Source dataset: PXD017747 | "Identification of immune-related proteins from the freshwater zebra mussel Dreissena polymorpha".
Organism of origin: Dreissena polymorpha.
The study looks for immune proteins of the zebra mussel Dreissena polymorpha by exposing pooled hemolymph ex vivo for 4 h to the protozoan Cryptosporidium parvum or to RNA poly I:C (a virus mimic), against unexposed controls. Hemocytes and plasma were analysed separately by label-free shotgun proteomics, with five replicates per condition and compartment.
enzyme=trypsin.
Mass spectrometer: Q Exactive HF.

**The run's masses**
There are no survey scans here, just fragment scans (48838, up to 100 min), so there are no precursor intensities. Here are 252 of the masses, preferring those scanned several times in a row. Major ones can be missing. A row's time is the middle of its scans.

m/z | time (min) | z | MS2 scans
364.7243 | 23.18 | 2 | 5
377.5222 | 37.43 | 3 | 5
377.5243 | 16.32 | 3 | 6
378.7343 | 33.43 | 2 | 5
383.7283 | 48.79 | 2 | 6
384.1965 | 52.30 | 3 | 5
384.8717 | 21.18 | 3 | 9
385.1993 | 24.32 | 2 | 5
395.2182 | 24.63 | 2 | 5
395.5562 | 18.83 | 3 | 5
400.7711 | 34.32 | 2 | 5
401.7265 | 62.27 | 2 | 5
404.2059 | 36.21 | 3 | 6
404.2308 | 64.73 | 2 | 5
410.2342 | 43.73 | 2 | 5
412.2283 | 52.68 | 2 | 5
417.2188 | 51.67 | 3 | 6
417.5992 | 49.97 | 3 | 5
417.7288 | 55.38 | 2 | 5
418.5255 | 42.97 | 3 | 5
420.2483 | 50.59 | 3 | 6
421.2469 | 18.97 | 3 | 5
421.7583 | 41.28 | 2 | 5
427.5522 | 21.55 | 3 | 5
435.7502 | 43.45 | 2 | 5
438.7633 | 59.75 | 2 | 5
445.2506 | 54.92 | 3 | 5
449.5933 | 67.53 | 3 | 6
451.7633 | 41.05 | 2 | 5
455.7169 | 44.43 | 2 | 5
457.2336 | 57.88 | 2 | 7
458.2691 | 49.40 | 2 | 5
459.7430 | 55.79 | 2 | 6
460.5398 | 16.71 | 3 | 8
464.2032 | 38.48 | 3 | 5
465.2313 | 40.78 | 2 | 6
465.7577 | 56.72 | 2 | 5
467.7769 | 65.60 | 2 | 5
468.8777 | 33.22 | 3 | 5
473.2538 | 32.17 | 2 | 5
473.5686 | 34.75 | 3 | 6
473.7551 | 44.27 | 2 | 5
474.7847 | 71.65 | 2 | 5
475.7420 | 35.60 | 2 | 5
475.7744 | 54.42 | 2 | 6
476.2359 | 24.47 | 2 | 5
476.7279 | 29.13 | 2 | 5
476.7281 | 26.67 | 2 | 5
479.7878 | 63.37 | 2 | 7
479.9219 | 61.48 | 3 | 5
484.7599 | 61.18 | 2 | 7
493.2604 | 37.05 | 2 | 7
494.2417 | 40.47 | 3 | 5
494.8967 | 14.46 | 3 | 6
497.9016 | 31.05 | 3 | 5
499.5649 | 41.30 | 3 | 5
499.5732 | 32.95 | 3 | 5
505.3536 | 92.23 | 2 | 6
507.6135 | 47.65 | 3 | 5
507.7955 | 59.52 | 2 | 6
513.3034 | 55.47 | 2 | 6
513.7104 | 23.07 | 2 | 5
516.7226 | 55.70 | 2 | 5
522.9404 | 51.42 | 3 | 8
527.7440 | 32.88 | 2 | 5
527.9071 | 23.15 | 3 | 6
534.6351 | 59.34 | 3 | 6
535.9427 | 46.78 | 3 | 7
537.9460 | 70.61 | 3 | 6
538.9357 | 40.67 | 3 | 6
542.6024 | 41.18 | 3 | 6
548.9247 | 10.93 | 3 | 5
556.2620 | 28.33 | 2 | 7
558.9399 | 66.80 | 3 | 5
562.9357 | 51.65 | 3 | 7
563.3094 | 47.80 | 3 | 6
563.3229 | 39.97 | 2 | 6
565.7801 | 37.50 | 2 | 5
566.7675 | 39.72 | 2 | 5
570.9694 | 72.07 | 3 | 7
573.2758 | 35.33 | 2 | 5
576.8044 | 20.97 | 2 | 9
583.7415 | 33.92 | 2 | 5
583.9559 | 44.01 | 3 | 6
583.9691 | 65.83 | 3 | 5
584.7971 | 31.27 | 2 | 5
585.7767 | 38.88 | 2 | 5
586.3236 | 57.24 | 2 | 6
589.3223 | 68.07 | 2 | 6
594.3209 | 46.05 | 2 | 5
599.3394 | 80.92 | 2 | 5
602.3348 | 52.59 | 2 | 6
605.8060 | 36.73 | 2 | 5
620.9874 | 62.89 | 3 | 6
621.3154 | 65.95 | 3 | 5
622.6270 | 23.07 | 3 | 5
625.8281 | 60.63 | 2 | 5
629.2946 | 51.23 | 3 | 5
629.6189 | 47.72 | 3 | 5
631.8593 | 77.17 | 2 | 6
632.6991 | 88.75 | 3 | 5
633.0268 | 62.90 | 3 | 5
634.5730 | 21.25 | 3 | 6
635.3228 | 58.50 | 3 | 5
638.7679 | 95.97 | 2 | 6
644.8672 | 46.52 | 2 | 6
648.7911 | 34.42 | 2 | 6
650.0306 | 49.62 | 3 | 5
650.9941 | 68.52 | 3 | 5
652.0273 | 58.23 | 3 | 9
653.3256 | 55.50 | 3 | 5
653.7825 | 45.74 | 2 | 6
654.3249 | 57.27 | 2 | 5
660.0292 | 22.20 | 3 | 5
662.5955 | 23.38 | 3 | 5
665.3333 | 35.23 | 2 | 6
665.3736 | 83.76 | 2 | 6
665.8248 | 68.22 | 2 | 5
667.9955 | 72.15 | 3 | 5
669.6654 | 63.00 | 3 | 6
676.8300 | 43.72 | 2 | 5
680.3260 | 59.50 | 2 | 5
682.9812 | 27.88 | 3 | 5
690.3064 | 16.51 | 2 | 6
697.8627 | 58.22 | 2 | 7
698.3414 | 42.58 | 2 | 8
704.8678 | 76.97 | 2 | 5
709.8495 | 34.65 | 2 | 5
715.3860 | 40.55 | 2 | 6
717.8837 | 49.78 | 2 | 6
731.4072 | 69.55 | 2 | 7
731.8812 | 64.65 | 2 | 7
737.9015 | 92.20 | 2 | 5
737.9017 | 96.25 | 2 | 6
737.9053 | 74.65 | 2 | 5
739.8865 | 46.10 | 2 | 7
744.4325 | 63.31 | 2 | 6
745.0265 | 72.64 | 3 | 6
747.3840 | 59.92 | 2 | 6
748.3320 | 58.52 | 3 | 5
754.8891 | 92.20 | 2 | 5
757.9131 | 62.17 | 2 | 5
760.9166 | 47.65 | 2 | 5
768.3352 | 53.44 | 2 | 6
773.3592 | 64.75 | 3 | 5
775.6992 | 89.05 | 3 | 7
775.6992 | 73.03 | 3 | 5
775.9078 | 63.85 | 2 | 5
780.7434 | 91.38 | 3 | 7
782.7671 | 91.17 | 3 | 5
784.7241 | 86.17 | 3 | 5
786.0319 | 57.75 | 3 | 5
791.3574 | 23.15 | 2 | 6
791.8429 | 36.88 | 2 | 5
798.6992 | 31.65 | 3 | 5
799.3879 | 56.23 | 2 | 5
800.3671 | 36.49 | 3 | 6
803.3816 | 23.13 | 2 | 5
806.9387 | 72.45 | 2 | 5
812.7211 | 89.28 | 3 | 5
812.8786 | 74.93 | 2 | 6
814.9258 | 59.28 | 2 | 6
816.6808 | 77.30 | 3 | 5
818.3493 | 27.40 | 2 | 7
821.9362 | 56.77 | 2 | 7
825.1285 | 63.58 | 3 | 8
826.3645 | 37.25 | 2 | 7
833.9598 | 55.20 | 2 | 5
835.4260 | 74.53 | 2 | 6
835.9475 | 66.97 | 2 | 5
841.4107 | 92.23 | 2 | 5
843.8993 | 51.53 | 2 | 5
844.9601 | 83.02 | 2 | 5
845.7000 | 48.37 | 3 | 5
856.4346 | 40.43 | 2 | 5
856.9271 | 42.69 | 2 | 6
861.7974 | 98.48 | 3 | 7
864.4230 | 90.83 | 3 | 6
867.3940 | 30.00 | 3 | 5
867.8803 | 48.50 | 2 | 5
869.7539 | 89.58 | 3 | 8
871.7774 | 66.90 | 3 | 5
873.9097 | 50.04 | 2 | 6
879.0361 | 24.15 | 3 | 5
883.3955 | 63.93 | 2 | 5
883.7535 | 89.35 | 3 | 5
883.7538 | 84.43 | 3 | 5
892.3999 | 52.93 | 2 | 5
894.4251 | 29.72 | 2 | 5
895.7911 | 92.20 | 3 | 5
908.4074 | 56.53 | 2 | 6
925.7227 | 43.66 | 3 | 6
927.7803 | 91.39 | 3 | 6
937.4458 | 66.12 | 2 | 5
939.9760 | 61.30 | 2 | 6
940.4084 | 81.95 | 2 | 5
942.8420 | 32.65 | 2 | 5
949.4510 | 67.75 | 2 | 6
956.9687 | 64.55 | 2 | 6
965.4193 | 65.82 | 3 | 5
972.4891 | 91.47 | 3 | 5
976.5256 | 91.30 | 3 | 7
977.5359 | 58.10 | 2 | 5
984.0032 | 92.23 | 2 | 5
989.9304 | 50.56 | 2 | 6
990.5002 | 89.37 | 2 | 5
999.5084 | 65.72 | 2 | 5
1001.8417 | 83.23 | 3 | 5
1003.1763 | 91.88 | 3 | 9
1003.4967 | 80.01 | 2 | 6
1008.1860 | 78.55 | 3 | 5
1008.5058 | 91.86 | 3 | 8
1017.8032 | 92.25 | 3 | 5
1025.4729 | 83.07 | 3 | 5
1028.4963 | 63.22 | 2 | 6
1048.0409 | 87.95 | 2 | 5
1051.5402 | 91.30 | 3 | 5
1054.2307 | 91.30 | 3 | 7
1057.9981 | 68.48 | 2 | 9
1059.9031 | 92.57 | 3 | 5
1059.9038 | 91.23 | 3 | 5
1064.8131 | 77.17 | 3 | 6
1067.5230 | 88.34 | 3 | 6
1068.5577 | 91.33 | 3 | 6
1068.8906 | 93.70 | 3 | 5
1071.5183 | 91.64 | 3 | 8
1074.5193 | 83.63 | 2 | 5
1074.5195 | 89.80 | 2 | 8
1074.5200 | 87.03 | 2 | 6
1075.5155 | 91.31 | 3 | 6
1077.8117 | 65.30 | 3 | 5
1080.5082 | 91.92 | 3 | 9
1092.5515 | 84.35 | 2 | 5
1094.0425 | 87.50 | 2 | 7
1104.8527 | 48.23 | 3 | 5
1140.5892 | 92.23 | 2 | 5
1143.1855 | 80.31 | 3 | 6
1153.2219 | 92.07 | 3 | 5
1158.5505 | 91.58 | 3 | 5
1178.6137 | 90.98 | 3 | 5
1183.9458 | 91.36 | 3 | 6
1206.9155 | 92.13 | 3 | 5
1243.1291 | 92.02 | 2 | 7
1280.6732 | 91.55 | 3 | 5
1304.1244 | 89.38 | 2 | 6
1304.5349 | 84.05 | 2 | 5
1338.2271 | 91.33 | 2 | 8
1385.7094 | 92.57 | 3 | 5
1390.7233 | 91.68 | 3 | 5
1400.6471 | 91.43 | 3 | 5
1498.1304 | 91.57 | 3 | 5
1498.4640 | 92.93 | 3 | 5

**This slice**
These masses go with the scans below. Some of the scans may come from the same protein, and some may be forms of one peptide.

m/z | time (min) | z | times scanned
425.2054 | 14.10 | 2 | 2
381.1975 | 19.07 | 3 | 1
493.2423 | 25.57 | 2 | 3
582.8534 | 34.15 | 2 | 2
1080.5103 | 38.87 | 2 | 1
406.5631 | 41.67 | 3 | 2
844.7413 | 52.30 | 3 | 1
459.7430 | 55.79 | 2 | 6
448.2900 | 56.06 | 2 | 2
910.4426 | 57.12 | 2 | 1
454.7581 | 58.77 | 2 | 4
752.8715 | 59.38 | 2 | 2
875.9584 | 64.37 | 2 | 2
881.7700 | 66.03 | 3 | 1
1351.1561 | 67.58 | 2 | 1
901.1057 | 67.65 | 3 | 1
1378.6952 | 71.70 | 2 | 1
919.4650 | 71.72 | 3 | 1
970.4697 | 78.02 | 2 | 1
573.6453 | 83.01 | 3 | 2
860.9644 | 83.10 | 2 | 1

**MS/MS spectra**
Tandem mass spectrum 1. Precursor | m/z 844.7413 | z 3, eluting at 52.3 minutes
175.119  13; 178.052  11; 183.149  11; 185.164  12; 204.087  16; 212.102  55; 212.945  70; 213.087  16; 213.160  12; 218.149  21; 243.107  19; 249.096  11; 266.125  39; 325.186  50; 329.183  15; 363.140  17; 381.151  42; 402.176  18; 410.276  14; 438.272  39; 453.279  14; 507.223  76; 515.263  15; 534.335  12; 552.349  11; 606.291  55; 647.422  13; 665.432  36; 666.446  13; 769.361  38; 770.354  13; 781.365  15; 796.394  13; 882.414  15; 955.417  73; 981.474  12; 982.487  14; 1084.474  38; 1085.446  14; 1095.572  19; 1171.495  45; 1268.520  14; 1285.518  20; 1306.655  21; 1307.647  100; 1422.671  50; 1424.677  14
Suggested sequence: LPNIKVPDQNQNSEGEYVC(+57.02)EAK
Confidence in the match: 99%
Source protein: Ig-like domain-containing protein (DPMN_072950, A0A9D4BY98)
Assigned peaks: a2+ (183.149), PN internal (212.102), PD internal (213.087), y2+ (218.149), QN internal (243.107), b3+ (325.186), y3-H2O+ (329.183), a4+ (410.276), b4+ (438.272), PNIK internal (453.279), y4+ (507.223), PNIKV internal (552.349), y5+ (606.291), b6-H2O+ (647.422), b6+ (665.432), y6+ (769.361), b16++ (882.414), y8+ (955.417), y9+ (1084.474), y10+ (1171.495), y11-NH3+ (1268.520), y11+ (1285.518)

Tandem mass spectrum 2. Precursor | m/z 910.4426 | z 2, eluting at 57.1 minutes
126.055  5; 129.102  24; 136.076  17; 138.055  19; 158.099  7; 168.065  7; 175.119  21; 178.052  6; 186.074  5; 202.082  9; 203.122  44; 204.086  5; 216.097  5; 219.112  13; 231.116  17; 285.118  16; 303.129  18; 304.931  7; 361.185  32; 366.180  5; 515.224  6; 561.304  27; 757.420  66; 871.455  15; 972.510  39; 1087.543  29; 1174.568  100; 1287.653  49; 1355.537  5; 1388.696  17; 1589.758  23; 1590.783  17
Suggested sequence: M(+15.99)VANTLSDTNPVSVGE(+14.02)R
Confidence in the match: 45%
Source protein: Ig-like domain-containing protein (DPMN_072950, A0A9D4BY98), if the peptide is right
Assigned peaks: y1+ (175.119), NT internal (216.097), b5-H2O+ (515.224), y5+ (561.304), y7+ (757.420), y8+ (871.455), y9+ (972.510), y10+ (1087.543), y11+ (1174.568), y12+ (1287.653), y13+ (1388.696)

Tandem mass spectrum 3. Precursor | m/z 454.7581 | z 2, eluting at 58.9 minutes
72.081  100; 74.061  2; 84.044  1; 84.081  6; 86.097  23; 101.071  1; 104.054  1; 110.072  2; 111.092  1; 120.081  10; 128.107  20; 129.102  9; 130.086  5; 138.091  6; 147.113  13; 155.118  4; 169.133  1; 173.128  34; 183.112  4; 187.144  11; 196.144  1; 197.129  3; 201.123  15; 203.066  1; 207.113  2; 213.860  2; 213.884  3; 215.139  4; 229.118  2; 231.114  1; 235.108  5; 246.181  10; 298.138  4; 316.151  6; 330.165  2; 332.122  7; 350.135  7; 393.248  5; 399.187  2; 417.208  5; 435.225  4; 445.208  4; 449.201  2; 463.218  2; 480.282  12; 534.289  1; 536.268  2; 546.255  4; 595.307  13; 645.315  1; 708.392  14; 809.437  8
Suggested sequence: VTLDSFVK
Confidence in the match: 99%
Source protein: Uncharacterized protein (DPMN_108189, A0A9D4QKP6)
Assigned peaks: Imm-V (72.081), Imm-T (74.061), Imm-K-NH3 (84.081), Imm-L/I (86.097), Imm-F (120.081), y1-H2O+ (129.102), y1-NH3+ (130.086), y1+ (147.113), a2+ (173.128), b2-H2O+ (183.112), TL-CO internal (187.144), TL-H2O internal (197.129), b2+ (201.123), DS internal (203.066), SF-CO internal (207.113), TL internal (215.139), LD internal (229.118), SF internal (235.108), y2+ (246.181), LDS-H2O internal (298.138), LDS internal (316.151), TLD internal (330.165), DSF-H2O internal (332.122), DSF internal (350.135), y3+ (393.248), DSFV internal (449.201), LDSF internal (463.218), y4+ (480.282), y5+ (595.307), y6+ (708.392), y7+ (809.437)

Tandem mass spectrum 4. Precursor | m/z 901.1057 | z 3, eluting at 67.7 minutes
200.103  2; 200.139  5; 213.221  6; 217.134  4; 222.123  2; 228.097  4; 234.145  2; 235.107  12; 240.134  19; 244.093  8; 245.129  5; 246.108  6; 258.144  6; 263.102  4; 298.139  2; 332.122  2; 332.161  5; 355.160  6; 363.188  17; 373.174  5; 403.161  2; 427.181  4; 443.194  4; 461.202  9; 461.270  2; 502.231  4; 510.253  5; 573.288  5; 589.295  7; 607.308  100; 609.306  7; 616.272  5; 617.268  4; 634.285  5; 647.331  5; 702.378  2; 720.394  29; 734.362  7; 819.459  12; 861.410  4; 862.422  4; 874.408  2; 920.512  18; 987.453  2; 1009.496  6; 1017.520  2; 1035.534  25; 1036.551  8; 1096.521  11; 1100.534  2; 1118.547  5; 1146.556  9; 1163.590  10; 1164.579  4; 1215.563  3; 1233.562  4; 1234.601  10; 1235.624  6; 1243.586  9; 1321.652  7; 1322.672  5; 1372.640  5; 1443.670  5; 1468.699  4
Suggested sequence: EK(+58.01)GFNKENIDFSAQDTVLPFSEK
Confidence in the match: 65%
Source protein: Uncharacterized protein (DPMN_108189, A0A9D4QKP6), if the peptide is right
Assigned peaks: AQ internal (200.103), PF-CO internal (217.134), FS internal (235.107), EN internal (244.093), PF internal (245.129), y2-H2O+ (258.144), DF internal (263.102), b2-H2O+ (298.139), PFS internal (332.161), b3-H2O+ (355.160), y3+ (363.188), b3+ (373.174), PFSE internal (461.202), b4-H2O+ (502.231), y4+ (510.253), y10-H2O++ (573.288), y5-H2O+ (589.295), y5+ (607.308), y11-NH3++ (609.306), b5-H2O+ (616.272), b5-NH3+ (617.268), b5+ (634.285), y6-H2O+ (702.378), y6+ (720.394), y7+ (819.459), b7-NH3+ (874.408), y8+ (920.512), b8-H2O+ (987.453), y9-H2O+ (1017.520), y9+ (1035.534), b19++ (1096.521), b9-H2O+ (1100.534), b9+ (1118.547), y10-NH3+ (1146.556), y10+ (1163.590), b10-H2O+ (1215.563), b10+ (1233.562), y12+ (1321.652)

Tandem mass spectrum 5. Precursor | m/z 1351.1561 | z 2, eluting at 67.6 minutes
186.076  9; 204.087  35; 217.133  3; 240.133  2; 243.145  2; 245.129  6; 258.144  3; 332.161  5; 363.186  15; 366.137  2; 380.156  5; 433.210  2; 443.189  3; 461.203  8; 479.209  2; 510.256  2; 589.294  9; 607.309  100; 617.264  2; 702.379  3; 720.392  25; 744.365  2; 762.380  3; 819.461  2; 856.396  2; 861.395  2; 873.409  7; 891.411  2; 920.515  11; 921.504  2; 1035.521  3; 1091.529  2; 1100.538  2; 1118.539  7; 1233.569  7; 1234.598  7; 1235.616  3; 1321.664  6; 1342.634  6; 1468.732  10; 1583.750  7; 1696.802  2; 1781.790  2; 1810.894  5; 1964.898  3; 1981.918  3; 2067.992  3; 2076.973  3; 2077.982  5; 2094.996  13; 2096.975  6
Suggested sequence: EK(+58.01)GFNKENIDFSAQDTVLPFSEK
Confidence in the match: 30%
Alternatives: EKGFNK(+58.01)ENIDFSAQDTVLPFSEK (25%)
The site of the modification is ambiguous.
Source protein: Uncharacterized protein (DPMN_108189, A0A9D4QKP6), if the peptide is right
Assigned peaks (top candidate): PF-CO internal (217.133), NK internal (243.145), PF internal (245.129), y2-H2O+ (258.144), PFS internal (332.161), y3+ (363.186), PFSE internal (461.203), y4+ (510.256), y5-H2O+ (589.294), y5+ (607.309), b5-NH3+ (617.264), y6-H2O+ (702.379), y6+ (720.392), b6-H2O+ (744.365), b6+ (762.380), y7+ (819.461), b7-H2O+ (873.409), b7+ (891.411), y8+ (920.515), y9+ (1035.521), y19++ (1091.529), b9-H2O+ (1100.538), b9+ (1118.539), b10+ (1233.569), y12+ (1321.664), precursor-NH3++ (1342.634), y13+ (1468.732), y14+ (1583.750), b15+ (1781.790), y16+ (1810.894), b17-NH3+ (1964.898), b17+ (1981.918), y18+ (2067.992), b18-H2O+ (2076.973), b18-NH3+ (2077.982), b18+ (2094.996)

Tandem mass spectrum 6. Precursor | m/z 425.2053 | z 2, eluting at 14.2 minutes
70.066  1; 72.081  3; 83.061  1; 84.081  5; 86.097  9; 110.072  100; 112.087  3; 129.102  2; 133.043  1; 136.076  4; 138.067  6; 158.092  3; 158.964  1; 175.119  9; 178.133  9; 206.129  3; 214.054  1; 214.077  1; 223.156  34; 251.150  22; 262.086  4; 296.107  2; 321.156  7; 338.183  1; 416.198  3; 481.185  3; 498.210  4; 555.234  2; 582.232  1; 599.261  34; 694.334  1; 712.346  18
Suggested sequence: no confident match

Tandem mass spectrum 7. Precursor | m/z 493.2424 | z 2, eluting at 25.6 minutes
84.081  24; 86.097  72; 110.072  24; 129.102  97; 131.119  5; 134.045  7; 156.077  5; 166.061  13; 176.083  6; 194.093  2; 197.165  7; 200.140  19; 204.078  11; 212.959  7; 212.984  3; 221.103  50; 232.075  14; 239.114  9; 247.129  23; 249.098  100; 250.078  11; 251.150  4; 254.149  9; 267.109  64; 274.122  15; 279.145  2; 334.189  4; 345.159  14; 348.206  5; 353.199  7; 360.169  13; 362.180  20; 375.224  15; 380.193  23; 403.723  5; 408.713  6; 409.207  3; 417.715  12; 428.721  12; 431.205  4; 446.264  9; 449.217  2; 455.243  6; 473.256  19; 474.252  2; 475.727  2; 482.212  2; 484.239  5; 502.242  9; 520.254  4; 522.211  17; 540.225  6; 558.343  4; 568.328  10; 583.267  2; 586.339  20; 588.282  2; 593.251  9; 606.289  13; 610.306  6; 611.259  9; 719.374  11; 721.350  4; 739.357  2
Suggested sequence: EHLC(+57.02)AKLD
Confidence in the match: 99%
Source protein: Uncharacterized protein (DPMN_108189, A0A9D4QKP6)
Assigned peaks: Imm-K-NH3 (84.081), Imm-L/I (86.097), Imm-H (110.072), y1+ (134.045), AK internal (200.140), C(+57.02)A internal (232.075), a2+ (239.114), y2+ (247.129), b2-H2O+ (249.098), HL internal (251.150), b2+ (267.109), LC(+57.02) internal (274.122), LC(+57.02)A internal (345.159), C(+57.02)AK internal (360.169), b3-H2O+ (362.180), y3+ (375.224), b3+ (380.193), b7-H2O++ (417.715), y7++ (428.721), y4+ (446.264), LC(+57.02)AK internal (473.256), precursor-H2O++ (484.239), b4-H2O+ (522.211), b4+ (540.225), a5+ (583.267), y5-H2O+ (588.282), b5-H2O+ (593.251), y5+ (606.289), b5+ (611.259), y6+ (719.374), b6-H2O+ (721.350), b6+ (739.357)

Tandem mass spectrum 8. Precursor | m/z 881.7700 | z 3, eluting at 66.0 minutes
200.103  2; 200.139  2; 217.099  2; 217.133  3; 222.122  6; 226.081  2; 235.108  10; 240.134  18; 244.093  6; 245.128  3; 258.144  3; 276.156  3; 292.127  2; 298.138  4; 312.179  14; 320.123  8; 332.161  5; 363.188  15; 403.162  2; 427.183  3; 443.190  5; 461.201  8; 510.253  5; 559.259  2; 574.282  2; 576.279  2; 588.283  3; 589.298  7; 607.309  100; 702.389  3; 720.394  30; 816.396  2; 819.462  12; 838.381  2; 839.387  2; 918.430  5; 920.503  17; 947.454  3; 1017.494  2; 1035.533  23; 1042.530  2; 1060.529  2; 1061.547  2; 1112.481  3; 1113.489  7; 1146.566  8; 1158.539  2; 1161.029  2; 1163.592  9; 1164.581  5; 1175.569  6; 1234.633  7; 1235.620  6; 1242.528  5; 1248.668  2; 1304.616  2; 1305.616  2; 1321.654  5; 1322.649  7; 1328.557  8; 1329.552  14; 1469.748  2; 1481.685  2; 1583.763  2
Suggested sequence: EKGFNKENIDFSAQDTVLPFSEK
Confidence in the match: 99%
Source protein: Uncharacterized protein (DPMN_108189, A0A9D4QKP6)
Assigned peaks: AQ internal (200.103), FS-H2O internal (217.099), PF-CO internal (217.133), EN-H2O internal (226.081), FS internal (235.108), b2-H2O+ (240.134), EN internal (244.093), PF internal (245.128), b2+ (258.144), y2+ (276.156), b3-NH3+ (298.138), PFS internal (332.161), y3+ (363.188), PFSE internal (461.201), y4+ (510.253), b5-NH3+ (559.259), b5+ (576.279), b10++ (588.283), y5-H2O+ (589.298), y5+ (607.309), y6-H2O+ (702.389), y6+ (720.394), b7-NH3+ (816.396), y7+ (819.462), y8+ (920.503), b8+ (947.454), y9+ (1035.533), b9-H2O+ (1042.530), b9+ (1060.529), y10-NH3+ (1146.566), b10-NH3+ (1158.539), y10+ (1163.592), b10+ (1175.569), y11+ (1234.633), b11-H2O+ (1304.616), b11-NH3+ (1305.616), y12+ (1321.654), b11+ (1322.649), y14+ (1583.763)

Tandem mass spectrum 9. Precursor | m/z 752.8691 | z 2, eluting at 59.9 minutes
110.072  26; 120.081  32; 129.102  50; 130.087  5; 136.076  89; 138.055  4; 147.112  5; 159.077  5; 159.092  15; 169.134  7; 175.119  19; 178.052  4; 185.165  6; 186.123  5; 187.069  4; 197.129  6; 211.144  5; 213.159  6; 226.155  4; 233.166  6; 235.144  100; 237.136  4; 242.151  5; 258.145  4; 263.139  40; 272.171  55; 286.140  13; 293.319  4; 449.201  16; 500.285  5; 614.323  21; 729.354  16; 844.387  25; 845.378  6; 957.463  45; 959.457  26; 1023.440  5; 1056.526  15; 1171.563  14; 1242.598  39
Suggested sequence: YVADVLDDNVEPR
Confidence in the match: 99%
Source protein: Receptor protein-tyrosine kinase (DPMN_059469, A0A9D4C3W9)
Assigned peaks: Imm-Y (136.076), AD-CO internal (159.077), y1+ (175.119), VL-CO internal (185.165), AD internal (187.069), VL internal (213.159), a2+ (235.144), b2+ (263.139), y2+ (272.171), VAD internal (286.140), b4+ (449.201), y4+ (500.285), y5+ (614.323), y6+ (729.354), y7+ (844.387), y8+ (957.463), y9+ (1056.526), y10+ (1171.563), y11+ (1242.598)

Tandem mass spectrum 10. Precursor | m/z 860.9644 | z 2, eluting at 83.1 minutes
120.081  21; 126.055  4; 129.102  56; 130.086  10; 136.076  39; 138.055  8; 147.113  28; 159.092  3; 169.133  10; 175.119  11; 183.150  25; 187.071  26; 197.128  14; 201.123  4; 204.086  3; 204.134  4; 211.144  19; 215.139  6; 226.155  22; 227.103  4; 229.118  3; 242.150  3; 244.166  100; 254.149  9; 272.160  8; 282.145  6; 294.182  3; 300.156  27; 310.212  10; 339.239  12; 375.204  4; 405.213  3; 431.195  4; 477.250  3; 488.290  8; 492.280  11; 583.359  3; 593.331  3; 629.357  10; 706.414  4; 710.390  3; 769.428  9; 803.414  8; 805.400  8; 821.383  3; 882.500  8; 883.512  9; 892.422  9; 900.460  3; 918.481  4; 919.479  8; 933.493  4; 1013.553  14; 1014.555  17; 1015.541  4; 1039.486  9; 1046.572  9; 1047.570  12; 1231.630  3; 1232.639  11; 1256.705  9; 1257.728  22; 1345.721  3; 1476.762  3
Suggested sequence: EGIYPIKIMADLMPK isolated at M+2
Confidence in the match: 99%
Source protein: Uncharacterized protein (DPMN_108189, A0A9D4QKP6)
Assigned peaks: y1-H2O+ (129.102), y1-NH3+ (130.086), Imm-Y (136.076), y1+ (147.113), b2+ (187.071), y2-H2O+ (226.155), y2+ (244.166), a3+ (272.160), b3-H2O+ (282.145), b3+ (300.156), PIK internal (339.239), y3+ (375.204), IMAD internal (431.195), y4+ (488.290), y12++ (710.390), y7+ (805.400), y8-H2O+ (900.460), y8+ (918.481), y8+ 13C (919.479), y9+ (1046.572), y9+ 13C (1047.570), b11+ (1231.630), b11+ 13C (1232.639), y11+ (1256.705)

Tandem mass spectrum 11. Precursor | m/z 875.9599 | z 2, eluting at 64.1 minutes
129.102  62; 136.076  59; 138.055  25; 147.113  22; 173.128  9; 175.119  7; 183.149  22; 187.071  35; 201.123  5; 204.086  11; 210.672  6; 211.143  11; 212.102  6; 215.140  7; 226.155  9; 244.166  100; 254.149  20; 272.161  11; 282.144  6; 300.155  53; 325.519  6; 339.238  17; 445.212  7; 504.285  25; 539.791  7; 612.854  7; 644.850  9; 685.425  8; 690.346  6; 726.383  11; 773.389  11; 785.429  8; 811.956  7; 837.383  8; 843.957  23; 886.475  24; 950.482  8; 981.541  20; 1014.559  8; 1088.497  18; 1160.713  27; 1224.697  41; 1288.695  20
Suggested sequence: EGIYPIKIM(+15.99)ADLM(+15.99)PK
Confidence in the match: 99%
Source protein: Uncharacterized protein (DPMN_108189, A0A9D4QKP6)
Assigned peaks: y1-H2O+ (129.102), Imm-Y (136.076), y1+ (147.113), PI-CO internal (183.149), b2+ (187.071), PI internal (211.143), y2-H2O+ (226.155), y2+ (244.166), a3+ (272.161), b3-H2O+ (282.144), b3+ (300.155), PIK internal (339.238), b4-H2O+ (445.212), y4+ (504.285), y9++ (539.791), y11-CH4SO++ (612.854), y11++ (644.850), y6+ (690.346), y12++ (726.383), y7-CH4SO+ (773.389), y7+ (837.383), precursor-CH4SO++ (843.957), y8-CH4SO+ (886.475), y9-CH4SO+ (1014.559), y11-CH4SO+ (1224.697), y11+ (1288.695)

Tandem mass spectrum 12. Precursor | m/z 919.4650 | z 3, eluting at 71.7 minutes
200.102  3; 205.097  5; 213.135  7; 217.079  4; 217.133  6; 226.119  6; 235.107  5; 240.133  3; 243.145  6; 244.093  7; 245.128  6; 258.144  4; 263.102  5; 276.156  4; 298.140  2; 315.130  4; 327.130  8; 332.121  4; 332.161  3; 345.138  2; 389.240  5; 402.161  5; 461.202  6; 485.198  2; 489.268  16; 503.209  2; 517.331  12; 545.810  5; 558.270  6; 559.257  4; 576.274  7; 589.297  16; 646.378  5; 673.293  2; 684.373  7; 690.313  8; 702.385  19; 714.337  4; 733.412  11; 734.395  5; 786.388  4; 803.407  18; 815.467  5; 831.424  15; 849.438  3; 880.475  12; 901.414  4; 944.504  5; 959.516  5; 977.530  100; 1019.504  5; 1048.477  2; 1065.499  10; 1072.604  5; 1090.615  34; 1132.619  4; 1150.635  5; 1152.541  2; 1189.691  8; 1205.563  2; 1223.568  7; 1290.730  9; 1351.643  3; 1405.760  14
Suggested sequence: GFNKENIDFSAQDTVLPFSEKLEK
Confidence in the match: 99%
Source protein: Uncharacterized protein (DPMN_108189, A0A9D4QKP6)
Assigned peaks: AQ internal (200.102), b2+ (205.097), PF-CO internal (217.133), FS internal (235.107), NK internal (243.145), EN internal (244.093), PF internal (245.128), y2-H2O+ (258.144), DF internal (263.102), y2+ (276.156), AQD internal (315.130), QDT-H2O internal (327.130), PFS internal (332.161), QDT internal (345.138), y3+ (389.240), SAQD internal (402.161), PFSE internal (461.202), y8++ (489.268), y4+ (517.331), y9++ (545.810), b5-H2O+ (558.270), b5-NH3+ (559.257), b5+ (576.274), PFSEK internal (589.297), y5+ (646.378), b6-NH3+ (673.293), b6+ (690.313), PFSEKL internal (702.385), y6+ (733.412), b7-NH3+ (786.388), b7+ (803.407), y7+ (880.475), b8-NH3+ (901.414), y8-H2O+ (959.516), y8+ (977.530), b9-NH3+ (1048.477), b9+ (1065.499), y9-H2O+ (1072.604), y9+ (1090.615), b10+ (1152.541), y10+ (1189.691), b11-H2O+ (1205.563), b11+ (1223.568), y11+ (1290.730), b12+ (1351.643), y12+ (1405.760)

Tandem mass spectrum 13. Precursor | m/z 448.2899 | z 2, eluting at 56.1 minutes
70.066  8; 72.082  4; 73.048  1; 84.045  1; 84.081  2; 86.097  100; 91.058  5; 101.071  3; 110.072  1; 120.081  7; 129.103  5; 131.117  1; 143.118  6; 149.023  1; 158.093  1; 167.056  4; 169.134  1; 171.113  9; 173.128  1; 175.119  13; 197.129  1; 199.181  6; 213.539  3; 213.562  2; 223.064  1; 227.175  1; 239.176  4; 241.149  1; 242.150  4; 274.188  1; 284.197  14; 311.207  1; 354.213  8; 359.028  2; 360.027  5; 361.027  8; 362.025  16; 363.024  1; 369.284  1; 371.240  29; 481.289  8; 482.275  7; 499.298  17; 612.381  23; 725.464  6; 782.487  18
Suggested sequence: LGLLQPVR
Confidence in the match: 99%
Source protein: Ig-like domain-containing protein (DPMN_072950, A0A9D4BY98)
Assigned peaks: Imm-P (70.066), Imm-V (72.082), Imm-Q-NH3 (84.045), Imm-L/I (86.097), Imm-Q (101.071), a2+ (143.118), y1-NH3+ (158.093), PV-CO internal (169.134), b2+ (171.113), y1+ (175.119), PV internal (197.129), LL-CO internal (199.181), LL internal (227.175), LQ internal (242.150), y2+ (274.188), b3+ (284.197), y3-NH3+ (354.213), y3+ (371.240), y4-H2O+ (481.289), y4-NH3+ (482.275), y4+ (499.298), y5+ (612.381), y6+ (725.464), y7+ (782.487)

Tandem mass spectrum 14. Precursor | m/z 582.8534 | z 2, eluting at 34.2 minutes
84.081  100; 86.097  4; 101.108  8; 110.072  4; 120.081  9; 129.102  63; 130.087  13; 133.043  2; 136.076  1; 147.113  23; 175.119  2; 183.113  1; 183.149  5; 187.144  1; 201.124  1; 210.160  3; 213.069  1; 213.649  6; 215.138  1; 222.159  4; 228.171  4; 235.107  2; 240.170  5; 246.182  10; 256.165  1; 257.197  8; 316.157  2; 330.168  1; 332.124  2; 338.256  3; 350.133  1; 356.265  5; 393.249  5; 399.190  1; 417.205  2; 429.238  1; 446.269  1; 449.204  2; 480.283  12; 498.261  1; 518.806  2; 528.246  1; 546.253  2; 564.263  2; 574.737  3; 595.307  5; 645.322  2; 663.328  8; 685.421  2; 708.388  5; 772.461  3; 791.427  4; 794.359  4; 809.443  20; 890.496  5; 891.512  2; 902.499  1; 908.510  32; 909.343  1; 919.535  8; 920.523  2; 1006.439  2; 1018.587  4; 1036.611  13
Relative to scan 3, this peptide measures about 256.19 Da heavier. Recurring here: that scan's y1+, y2+, y3+, y4+, y5+, y6+ and y7+.
Suggested sequence: KKVTLDSFVK
Confidence in the match: 99%
Source protein: Uncharacterized protein (DPMN_108189, A0A9D4QKP6)
Assigned peaks: Imm-K-NH3 (84.081), Imm-L/I (86.097), a1+ (101.108), Imm-F (120.081), y1-H2O+ (129.102), y1-NH3+ (130.087), y1+ (147.113), VT-H2O internal (183.113), TL-CO internal (187.144), VT internal (201.124), TL internal (215.138), y2-H2O+ (228.171), SF internal (235.107), b2-NH3+ (240.170), y2+ (246.182), b2+ (257.197), TLD internal (330.168), DSF-H2O internal (332.124), b3-H2O+ (338.256), DSF internal (350.133), b3+ (356.265), y3+ (393.249), DSFV internal (449.204), y4+ (480.283), y9++ (518.806), y5+ (595.307), b6+ (685.421), y6+ (708.388), b7+ (772.461), y7-H2O+ (791.427), y7+ (809.443), y8-H2O+ (890.496), b8-NH3+ (902.499), y8+ (908.510), b8+ (919.535), b9+ (1018.587), y9+ (1036.611)

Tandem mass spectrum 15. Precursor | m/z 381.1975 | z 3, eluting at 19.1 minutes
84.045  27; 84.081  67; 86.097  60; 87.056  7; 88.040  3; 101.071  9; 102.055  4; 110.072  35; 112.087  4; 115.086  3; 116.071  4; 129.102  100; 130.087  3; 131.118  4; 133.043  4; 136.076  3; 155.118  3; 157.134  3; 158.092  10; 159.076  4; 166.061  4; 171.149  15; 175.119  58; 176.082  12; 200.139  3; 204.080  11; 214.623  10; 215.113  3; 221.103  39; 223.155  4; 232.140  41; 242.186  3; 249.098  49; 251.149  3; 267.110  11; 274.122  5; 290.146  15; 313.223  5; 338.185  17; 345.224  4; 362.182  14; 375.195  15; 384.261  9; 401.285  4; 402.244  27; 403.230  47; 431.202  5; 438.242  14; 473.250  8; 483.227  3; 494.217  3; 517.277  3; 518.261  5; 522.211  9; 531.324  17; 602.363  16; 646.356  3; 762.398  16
Compared with scan 7, this peptide measures about 156.10 Da heavier. Recurring here: that scan's b2+. Shifted by that mass: scan 7's y1+ to 290.146 (y2+ here), y2+ to 403.230 (y3+ here), y3+ to 531.324 (y4+ here), y4+ to 602.363 (y5+ here), y5+ to 762.398 (y6+ here).
Suggested sequence: EHLC(+57.02)AKLDR
Confidence in the match: 99%
Source protein: Uncharacterized protein (DPMN_108189, A0A9D4QKP6)
Assigned peaks: Imm-E-H2O (84.045), Imm-K-NH3 (84.081), Imm-L/I (86.097), Imm-D (88.040), a1+ (102.055), Imm-H (110.072), Imm-R-NH3 (112.087), Imm-C(cam) (133.043), y1-NH3+ (158.092), y1+ (175.119), AK internal (200.139), HL-CO internal (223.155), KL internal (242.186), b2-H2O+ (249.098), HL internal (251.149), b2+ (267.110), LC(+57.02) internal (274.122), y2+ (290.146), AKL internal (313.223), y8+++ (338.185), b3-H2O+ (362.182), precursor-H2O+++ (375.195), y3+ (403.230), y7++ (438.242), b4-H2O+ (522.211), y4+ (531.324), y5+ (602.363), y6+ (762.398)

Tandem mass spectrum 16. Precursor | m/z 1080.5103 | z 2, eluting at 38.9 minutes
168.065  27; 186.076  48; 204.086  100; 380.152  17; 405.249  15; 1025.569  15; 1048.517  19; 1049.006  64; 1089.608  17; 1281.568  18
Suggested sequence: YKLGSDC(+57.02)SC(+57.02)PILQM(+15.99)KESK
Confidence in the match: 60%
Source protein: Uncharacterized protein (DPMN_108189, A0A9D4QKP6), if the peptide is right
Assigned peaks: b3+ (405.249), precursor-CH4SO++ (1048.517), y9+ (1089.608), b11+ (1281.568)

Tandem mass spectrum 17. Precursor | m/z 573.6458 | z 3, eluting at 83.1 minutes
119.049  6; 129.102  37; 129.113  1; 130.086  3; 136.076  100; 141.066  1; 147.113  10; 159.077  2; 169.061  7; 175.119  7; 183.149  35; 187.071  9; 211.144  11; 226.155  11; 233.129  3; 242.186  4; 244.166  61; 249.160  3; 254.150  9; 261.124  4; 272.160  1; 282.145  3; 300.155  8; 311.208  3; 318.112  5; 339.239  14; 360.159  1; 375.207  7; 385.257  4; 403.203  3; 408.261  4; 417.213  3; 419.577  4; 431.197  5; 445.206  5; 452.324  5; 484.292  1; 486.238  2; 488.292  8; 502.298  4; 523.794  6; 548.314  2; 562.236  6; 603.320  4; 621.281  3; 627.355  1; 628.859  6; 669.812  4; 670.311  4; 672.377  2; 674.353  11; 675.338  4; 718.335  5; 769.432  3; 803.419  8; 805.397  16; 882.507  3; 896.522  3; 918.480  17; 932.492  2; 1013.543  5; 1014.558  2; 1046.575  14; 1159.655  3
Relative to scan 11, the neutral mass is about 31.99 Da lighter. Shared peaks include scan 11's b2+, b3+, y1+ and y2+. Shifted by that mass, divided by the ion's charge: that scan's y7+ to 805.397, y9++ to 523.794, y11++ to 628.859.
Suggested sequence: EGIYPIKIMADLMPK
Confidence in the match: 99%
Source protein: Uncharacterized protein (DPMN_108189, A0A9D4QKP6)
Assigned peaks: y1-H2O+ (129.102), y1-NH3+ (130.086), Imm-Y (136.076), y1+ (147.113), a2+ (159.077), b2-H2O+ (169.061), PI-CO internal (183.149), b2+ (187.071), PI internal (211.144), y2-H2O+ (226.155), YP-CO internal (233.129), IK internal (242.186), y2+ (244.166), YP internal (261.124), a3+ (272.160), b3-H2O+ (282.145), b3+ (300.155), MAD internal (318.112), PIK internal (339.239), DLM internal (360.159), y3+ (375.207), y7++ (403.203), IMAD internal (431.197), b4-H2O+ (445.206), PIKI internal (452.324), y4+ (488.292), y9++ (523.794), y5+ (603.320), y11++ (628.859), y6+ (674.353), y7+ (805.397), b8-H2O+ (896.522), y8+ (918.480), y9+ (1046.575), y10+ (1159.655)

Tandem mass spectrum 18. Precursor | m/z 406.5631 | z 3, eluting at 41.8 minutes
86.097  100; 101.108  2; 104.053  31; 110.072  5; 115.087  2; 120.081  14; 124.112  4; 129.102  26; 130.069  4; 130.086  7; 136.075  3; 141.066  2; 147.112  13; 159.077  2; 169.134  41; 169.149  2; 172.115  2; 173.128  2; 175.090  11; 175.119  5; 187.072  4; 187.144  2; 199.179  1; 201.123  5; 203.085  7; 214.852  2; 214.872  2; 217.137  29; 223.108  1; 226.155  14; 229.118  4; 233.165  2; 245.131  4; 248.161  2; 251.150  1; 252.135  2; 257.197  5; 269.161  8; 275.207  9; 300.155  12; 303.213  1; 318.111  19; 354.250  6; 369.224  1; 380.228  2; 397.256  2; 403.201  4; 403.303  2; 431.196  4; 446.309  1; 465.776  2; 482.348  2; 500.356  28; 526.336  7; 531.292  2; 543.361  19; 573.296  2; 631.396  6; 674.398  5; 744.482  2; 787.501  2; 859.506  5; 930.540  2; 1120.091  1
Suggested sequence: no reliable match

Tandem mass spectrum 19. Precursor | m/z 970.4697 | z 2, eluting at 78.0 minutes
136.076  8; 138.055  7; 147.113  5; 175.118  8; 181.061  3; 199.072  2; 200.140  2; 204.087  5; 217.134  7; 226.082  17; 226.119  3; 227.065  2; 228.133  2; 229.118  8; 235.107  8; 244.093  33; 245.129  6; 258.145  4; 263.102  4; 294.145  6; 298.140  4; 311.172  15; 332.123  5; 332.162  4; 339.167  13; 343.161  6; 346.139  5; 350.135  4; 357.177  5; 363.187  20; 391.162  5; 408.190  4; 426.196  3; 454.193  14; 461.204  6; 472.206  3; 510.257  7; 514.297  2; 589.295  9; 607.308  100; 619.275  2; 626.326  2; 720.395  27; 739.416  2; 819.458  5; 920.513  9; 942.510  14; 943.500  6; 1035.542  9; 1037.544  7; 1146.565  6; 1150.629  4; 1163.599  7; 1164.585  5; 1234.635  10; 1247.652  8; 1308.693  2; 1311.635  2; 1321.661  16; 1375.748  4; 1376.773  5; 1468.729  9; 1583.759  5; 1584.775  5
Against scan 8, this peptide measures about 703.36 Da lighter. Recurring here: that scan's y6+, y7+, y8+, y9+, y10+, y11+, y12+ and y14+. Moved by the same mass: scan 8's b8+ to 244.093 (b2+ here), b10+ to 472.206 (b4+ here), b11+ to 619.275 (b5+ here).
Suggested sequence: ENIDFSAQDTVLPFSEK
Confidence in the match: 99%
Source protein: Uncharacterized protein (DPMN_108189, A0A9D4QKP6)
Assigned peaks: y1+ (147.113), NI-CO internal (200.140), PF-CO internal (217.134), b2-H2O+ (226.082), b2-NH3+ (227.065), NI internal (228.133), ID internal (229.118), FS internal (235.107), b2+ (244.093), PF internal (245.129), y2-H2O+ (258.145), DF internal (263.102), DFS-H2O internal (332.123), PFS internal (332.162), b3-H2O+ (339.167), NID internal (343.161), DFS internal (350.135), b3+ (357.177), y3+ (363.187), b4-H2O+ (454.193), PFSE internal (461.204), b4+ (472.206), y4+ (510.257), y5-H2O+ (589.295), y5+ (607.308), b5+ (619.275), y6+ (720.395), y7+ (819.458), y8+ (920.513), y9+ (1035.542), y10-NH3+ (1146.565), y10+ (1163.599), y11+ (1234.635), y12+ (1321.661), y13+ (1468.729), y14+ (1583.759), y14+ 13C (1584.775)

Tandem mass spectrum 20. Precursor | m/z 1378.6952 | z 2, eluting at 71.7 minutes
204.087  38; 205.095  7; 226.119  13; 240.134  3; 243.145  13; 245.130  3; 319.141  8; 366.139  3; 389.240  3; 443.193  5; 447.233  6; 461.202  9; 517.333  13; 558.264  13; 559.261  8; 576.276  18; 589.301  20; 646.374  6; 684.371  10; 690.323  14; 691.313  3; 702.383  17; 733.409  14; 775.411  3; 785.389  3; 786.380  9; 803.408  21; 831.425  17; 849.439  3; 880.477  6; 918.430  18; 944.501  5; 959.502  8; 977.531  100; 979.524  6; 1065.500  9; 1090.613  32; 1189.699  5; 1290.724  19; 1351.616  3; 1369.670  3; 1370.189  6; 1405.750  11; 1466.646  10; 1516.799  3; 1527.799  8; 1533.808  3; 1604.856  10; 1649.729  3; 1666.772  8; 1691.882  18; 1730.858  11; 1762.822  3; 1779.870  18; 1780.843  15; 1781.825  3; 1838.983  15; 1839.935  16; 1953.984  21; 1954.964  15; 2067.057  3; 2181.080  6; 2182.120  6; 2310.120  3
The same neutral mass as scan 12, in a different charge state and at about the same time. Shared peaks include that scan's y5+, y6+, y7+, y8+, y9+, y10+, y11+ and y12+.
Suggested sequence: GFNKENIDFSAQDTVLPFSEKLEK
Confidence in the match: 99%
Source protein: Uncharacterized protein (DPMN_108189, A0A9D4QKP6)
Assigned peaks: b2+ (205.095), NK internal (243.145), PF internal (245.130), b3+ (319.141), y3+ (389.240), b4+ (447.233), PFSE internal (461.202), y4+ (517.333), b5-H2O+ (558.264), b5-NH3+ (559.261), b5+ (576.276), PFSEK internal (589.301), y5+ (646.374), b6+ (690.323), PFSEKL internal (702.383), y6+ (733.409), a7+ (775.411), b7-H2O+ (785.389), b7-NH3+ (786.380), b7+ (803.408), y7+ (880.477), b8+ (918.430), y8-H2O+ (959.502), y8+ (977.531), b9+ (1065.500), y9+ (1090.613), y10+ (1189.699), y11+ (1290.724), b12+ (1351.616), precursor-H2O++ (1369.670), precursor-NH3++ (1370.189), y12+ (1405.750), b13+ (1466.646), y13-NH3+ (1516.799), y13+ (1533.808), y14+ (1604.856), b15-NH3+ (1649.729), b15+ (1666.772), y15+ (1691.882), b16-NH3+ (1762.822), b16+ (1779.870), y16+ (1838.983), y17+ (1953.984), y18+ (2067.057), y19+ (2181.080), y20+ (2310.120)

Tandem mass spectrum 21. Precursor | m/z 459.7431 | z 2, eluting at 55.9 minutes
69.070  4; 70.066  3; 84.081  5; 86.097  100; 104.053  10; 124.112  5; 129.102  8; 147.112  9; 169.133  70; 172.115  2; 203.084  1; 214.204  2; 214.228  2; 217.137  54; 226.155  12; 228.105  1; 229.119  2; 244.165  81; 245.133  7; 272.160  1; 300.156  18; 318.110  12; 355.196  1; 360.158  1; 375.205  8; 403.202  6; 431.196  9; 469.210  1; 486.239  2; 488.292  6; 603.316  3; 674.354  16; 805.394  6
Relative to scan 17, the neutral mass is about 800.44 Da lighter. Recurring here: that scan's y1+, y2+, y3+, y4+, y5+, y6+, y7+ and y7++.
Suggested sequence: IMADLMPK
Confidence in the match: 99%
Source protein: Uncharacterized protein (DPMN_108189, A0A9D4QKP6)
Assigned peaks: Imm-P (70.066), Imm-K-NH3 (84.081), Imm-L/I (86.097), Imm-M (104.053), y1-H2O+ (129.102), y1+ (147.112), MA internal (203.084), a2+ (217.137), y2-H2O+ (226.155), DL internal (229.119), y2+ (244.165), b2+ (245.133), ADL internal (300.156), MAD internal (318.110), DLM internal (360.158), y3+ (375.205), y7++ (403.202), b4+ (431.196), y4+ (488.292), y5+ (603.316), y6+ (674.354), y7+ (805.394)

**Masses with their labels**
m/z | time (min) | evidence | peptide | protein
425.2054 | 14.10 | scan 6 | unlabelled | -
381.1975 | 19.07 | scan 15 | EHLC(+57.02)AKLDR | Uncharacterized protein (A0A9D4QKP6)
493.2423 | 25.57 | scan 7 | EHLC(+57.02)AKLD | Uncharacterized protein (A0A9D4QKP6)
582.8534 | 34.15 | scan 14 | KKVTLDSFVK | Uncharacterized protein (A0A9D4QKP6)
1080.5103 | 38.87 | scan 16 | YKLGSDC(+57.02)SC(+57.02)PILQM(+15.99)KESK (uncertain) | Uncharacterized protein (A0A9D4QKP6), if the peptide is right
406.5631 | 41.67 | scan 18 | unlabelled | -
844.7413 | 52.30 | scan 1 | LPNIKVPDQNQNSEGEYVC(+57.02)EAK | Ig-like domain-containing protein (A0A9D4BY98)
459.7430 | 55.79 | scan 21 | IMADLMPK | Uncharacterized protein (A0A9D4QKP6)
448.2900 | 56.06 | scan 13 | LGLLQPVR | Ig-like domain-containing protein (A0A9D4BY98)
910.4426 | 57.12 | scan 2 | M(+15.99)VANTLSDTNPVSVGE(+14.02)R (only a guess) | Ig-like domain-containing protein (A0A9D4BY98), if the peptide is right
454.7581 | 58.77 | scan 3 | VTLDSFVK | Uncharacterized protein (A0A9D4QKP6)
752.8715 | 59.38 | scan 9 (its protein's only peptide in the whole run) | YVADVLDDNVEPR | Receptor protein-tyrosine kinase (A0A9D4C3W9) (rests on one peptide)
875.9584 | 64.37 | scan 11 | EGIYPIKIM(+15.99)ADLM(+15.99)PK | Uncharacterized protein (A0A9D4QKP6)
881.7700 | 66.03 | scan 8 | EKGFNKENIDFSAQDTVLPFSEK | Uncharacterized protein (A0A9D4QKP6)
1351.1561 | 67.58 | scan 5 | EK(+58.01)GFNKENIDFSAQDTVLPFSEK (only a guess) | Uncharacterized protein (A0A9D4QKP6), if the peptide is right
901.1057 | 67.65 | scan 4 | EK(+58.01)GFNKENIDFSAQDTVLPFSEK (uncertain) | Uncharacterized protein (A0A9D4QKP6), if the peptide is right
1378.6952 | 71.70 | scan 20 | GFNKENIDFSAQDTVLPFSEKLEK | Uncharacterized protein (A0A9D4QKP6)
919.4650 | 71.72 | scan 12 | GFNKENIDFSAQDTVLPFSEKLEK | Uncharacterized protein (A0A9D4QKP6)
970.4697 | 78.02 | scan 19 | ENIDFSAQDTVLPFSEK | Uncharacterized protein (A0A9D4QKP6)
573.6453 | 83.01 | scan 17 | EGIYPIKIMADLMPK | Uncharacterized protein (A0A9D4QKP6)
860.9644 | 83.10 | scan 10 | EGIYPIKIMADLMPK isolated at M+2 | Uncharacterized protein (A0A9D4QKP6)

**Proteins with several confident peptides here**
- Scans 1 and 13: 2 peptides of Ig-like domain-containing protein (DPMN_072950, A0A9D4BY98). These scans cover residues 300-329 of its 823 residues. Scan 2 may belong here too.
- Scans 3, 7, 8, 10, 11, 12, 14, 15, 17, 19, 20 and 21: 9 peptides of Uncharacterized protein (DPMN_108189, A0A9D4QKP6). These scans cover residues 896-920, 944-969 and 978-986 of its 1010 residues. Scans 4, 5 and 16 may belong here too.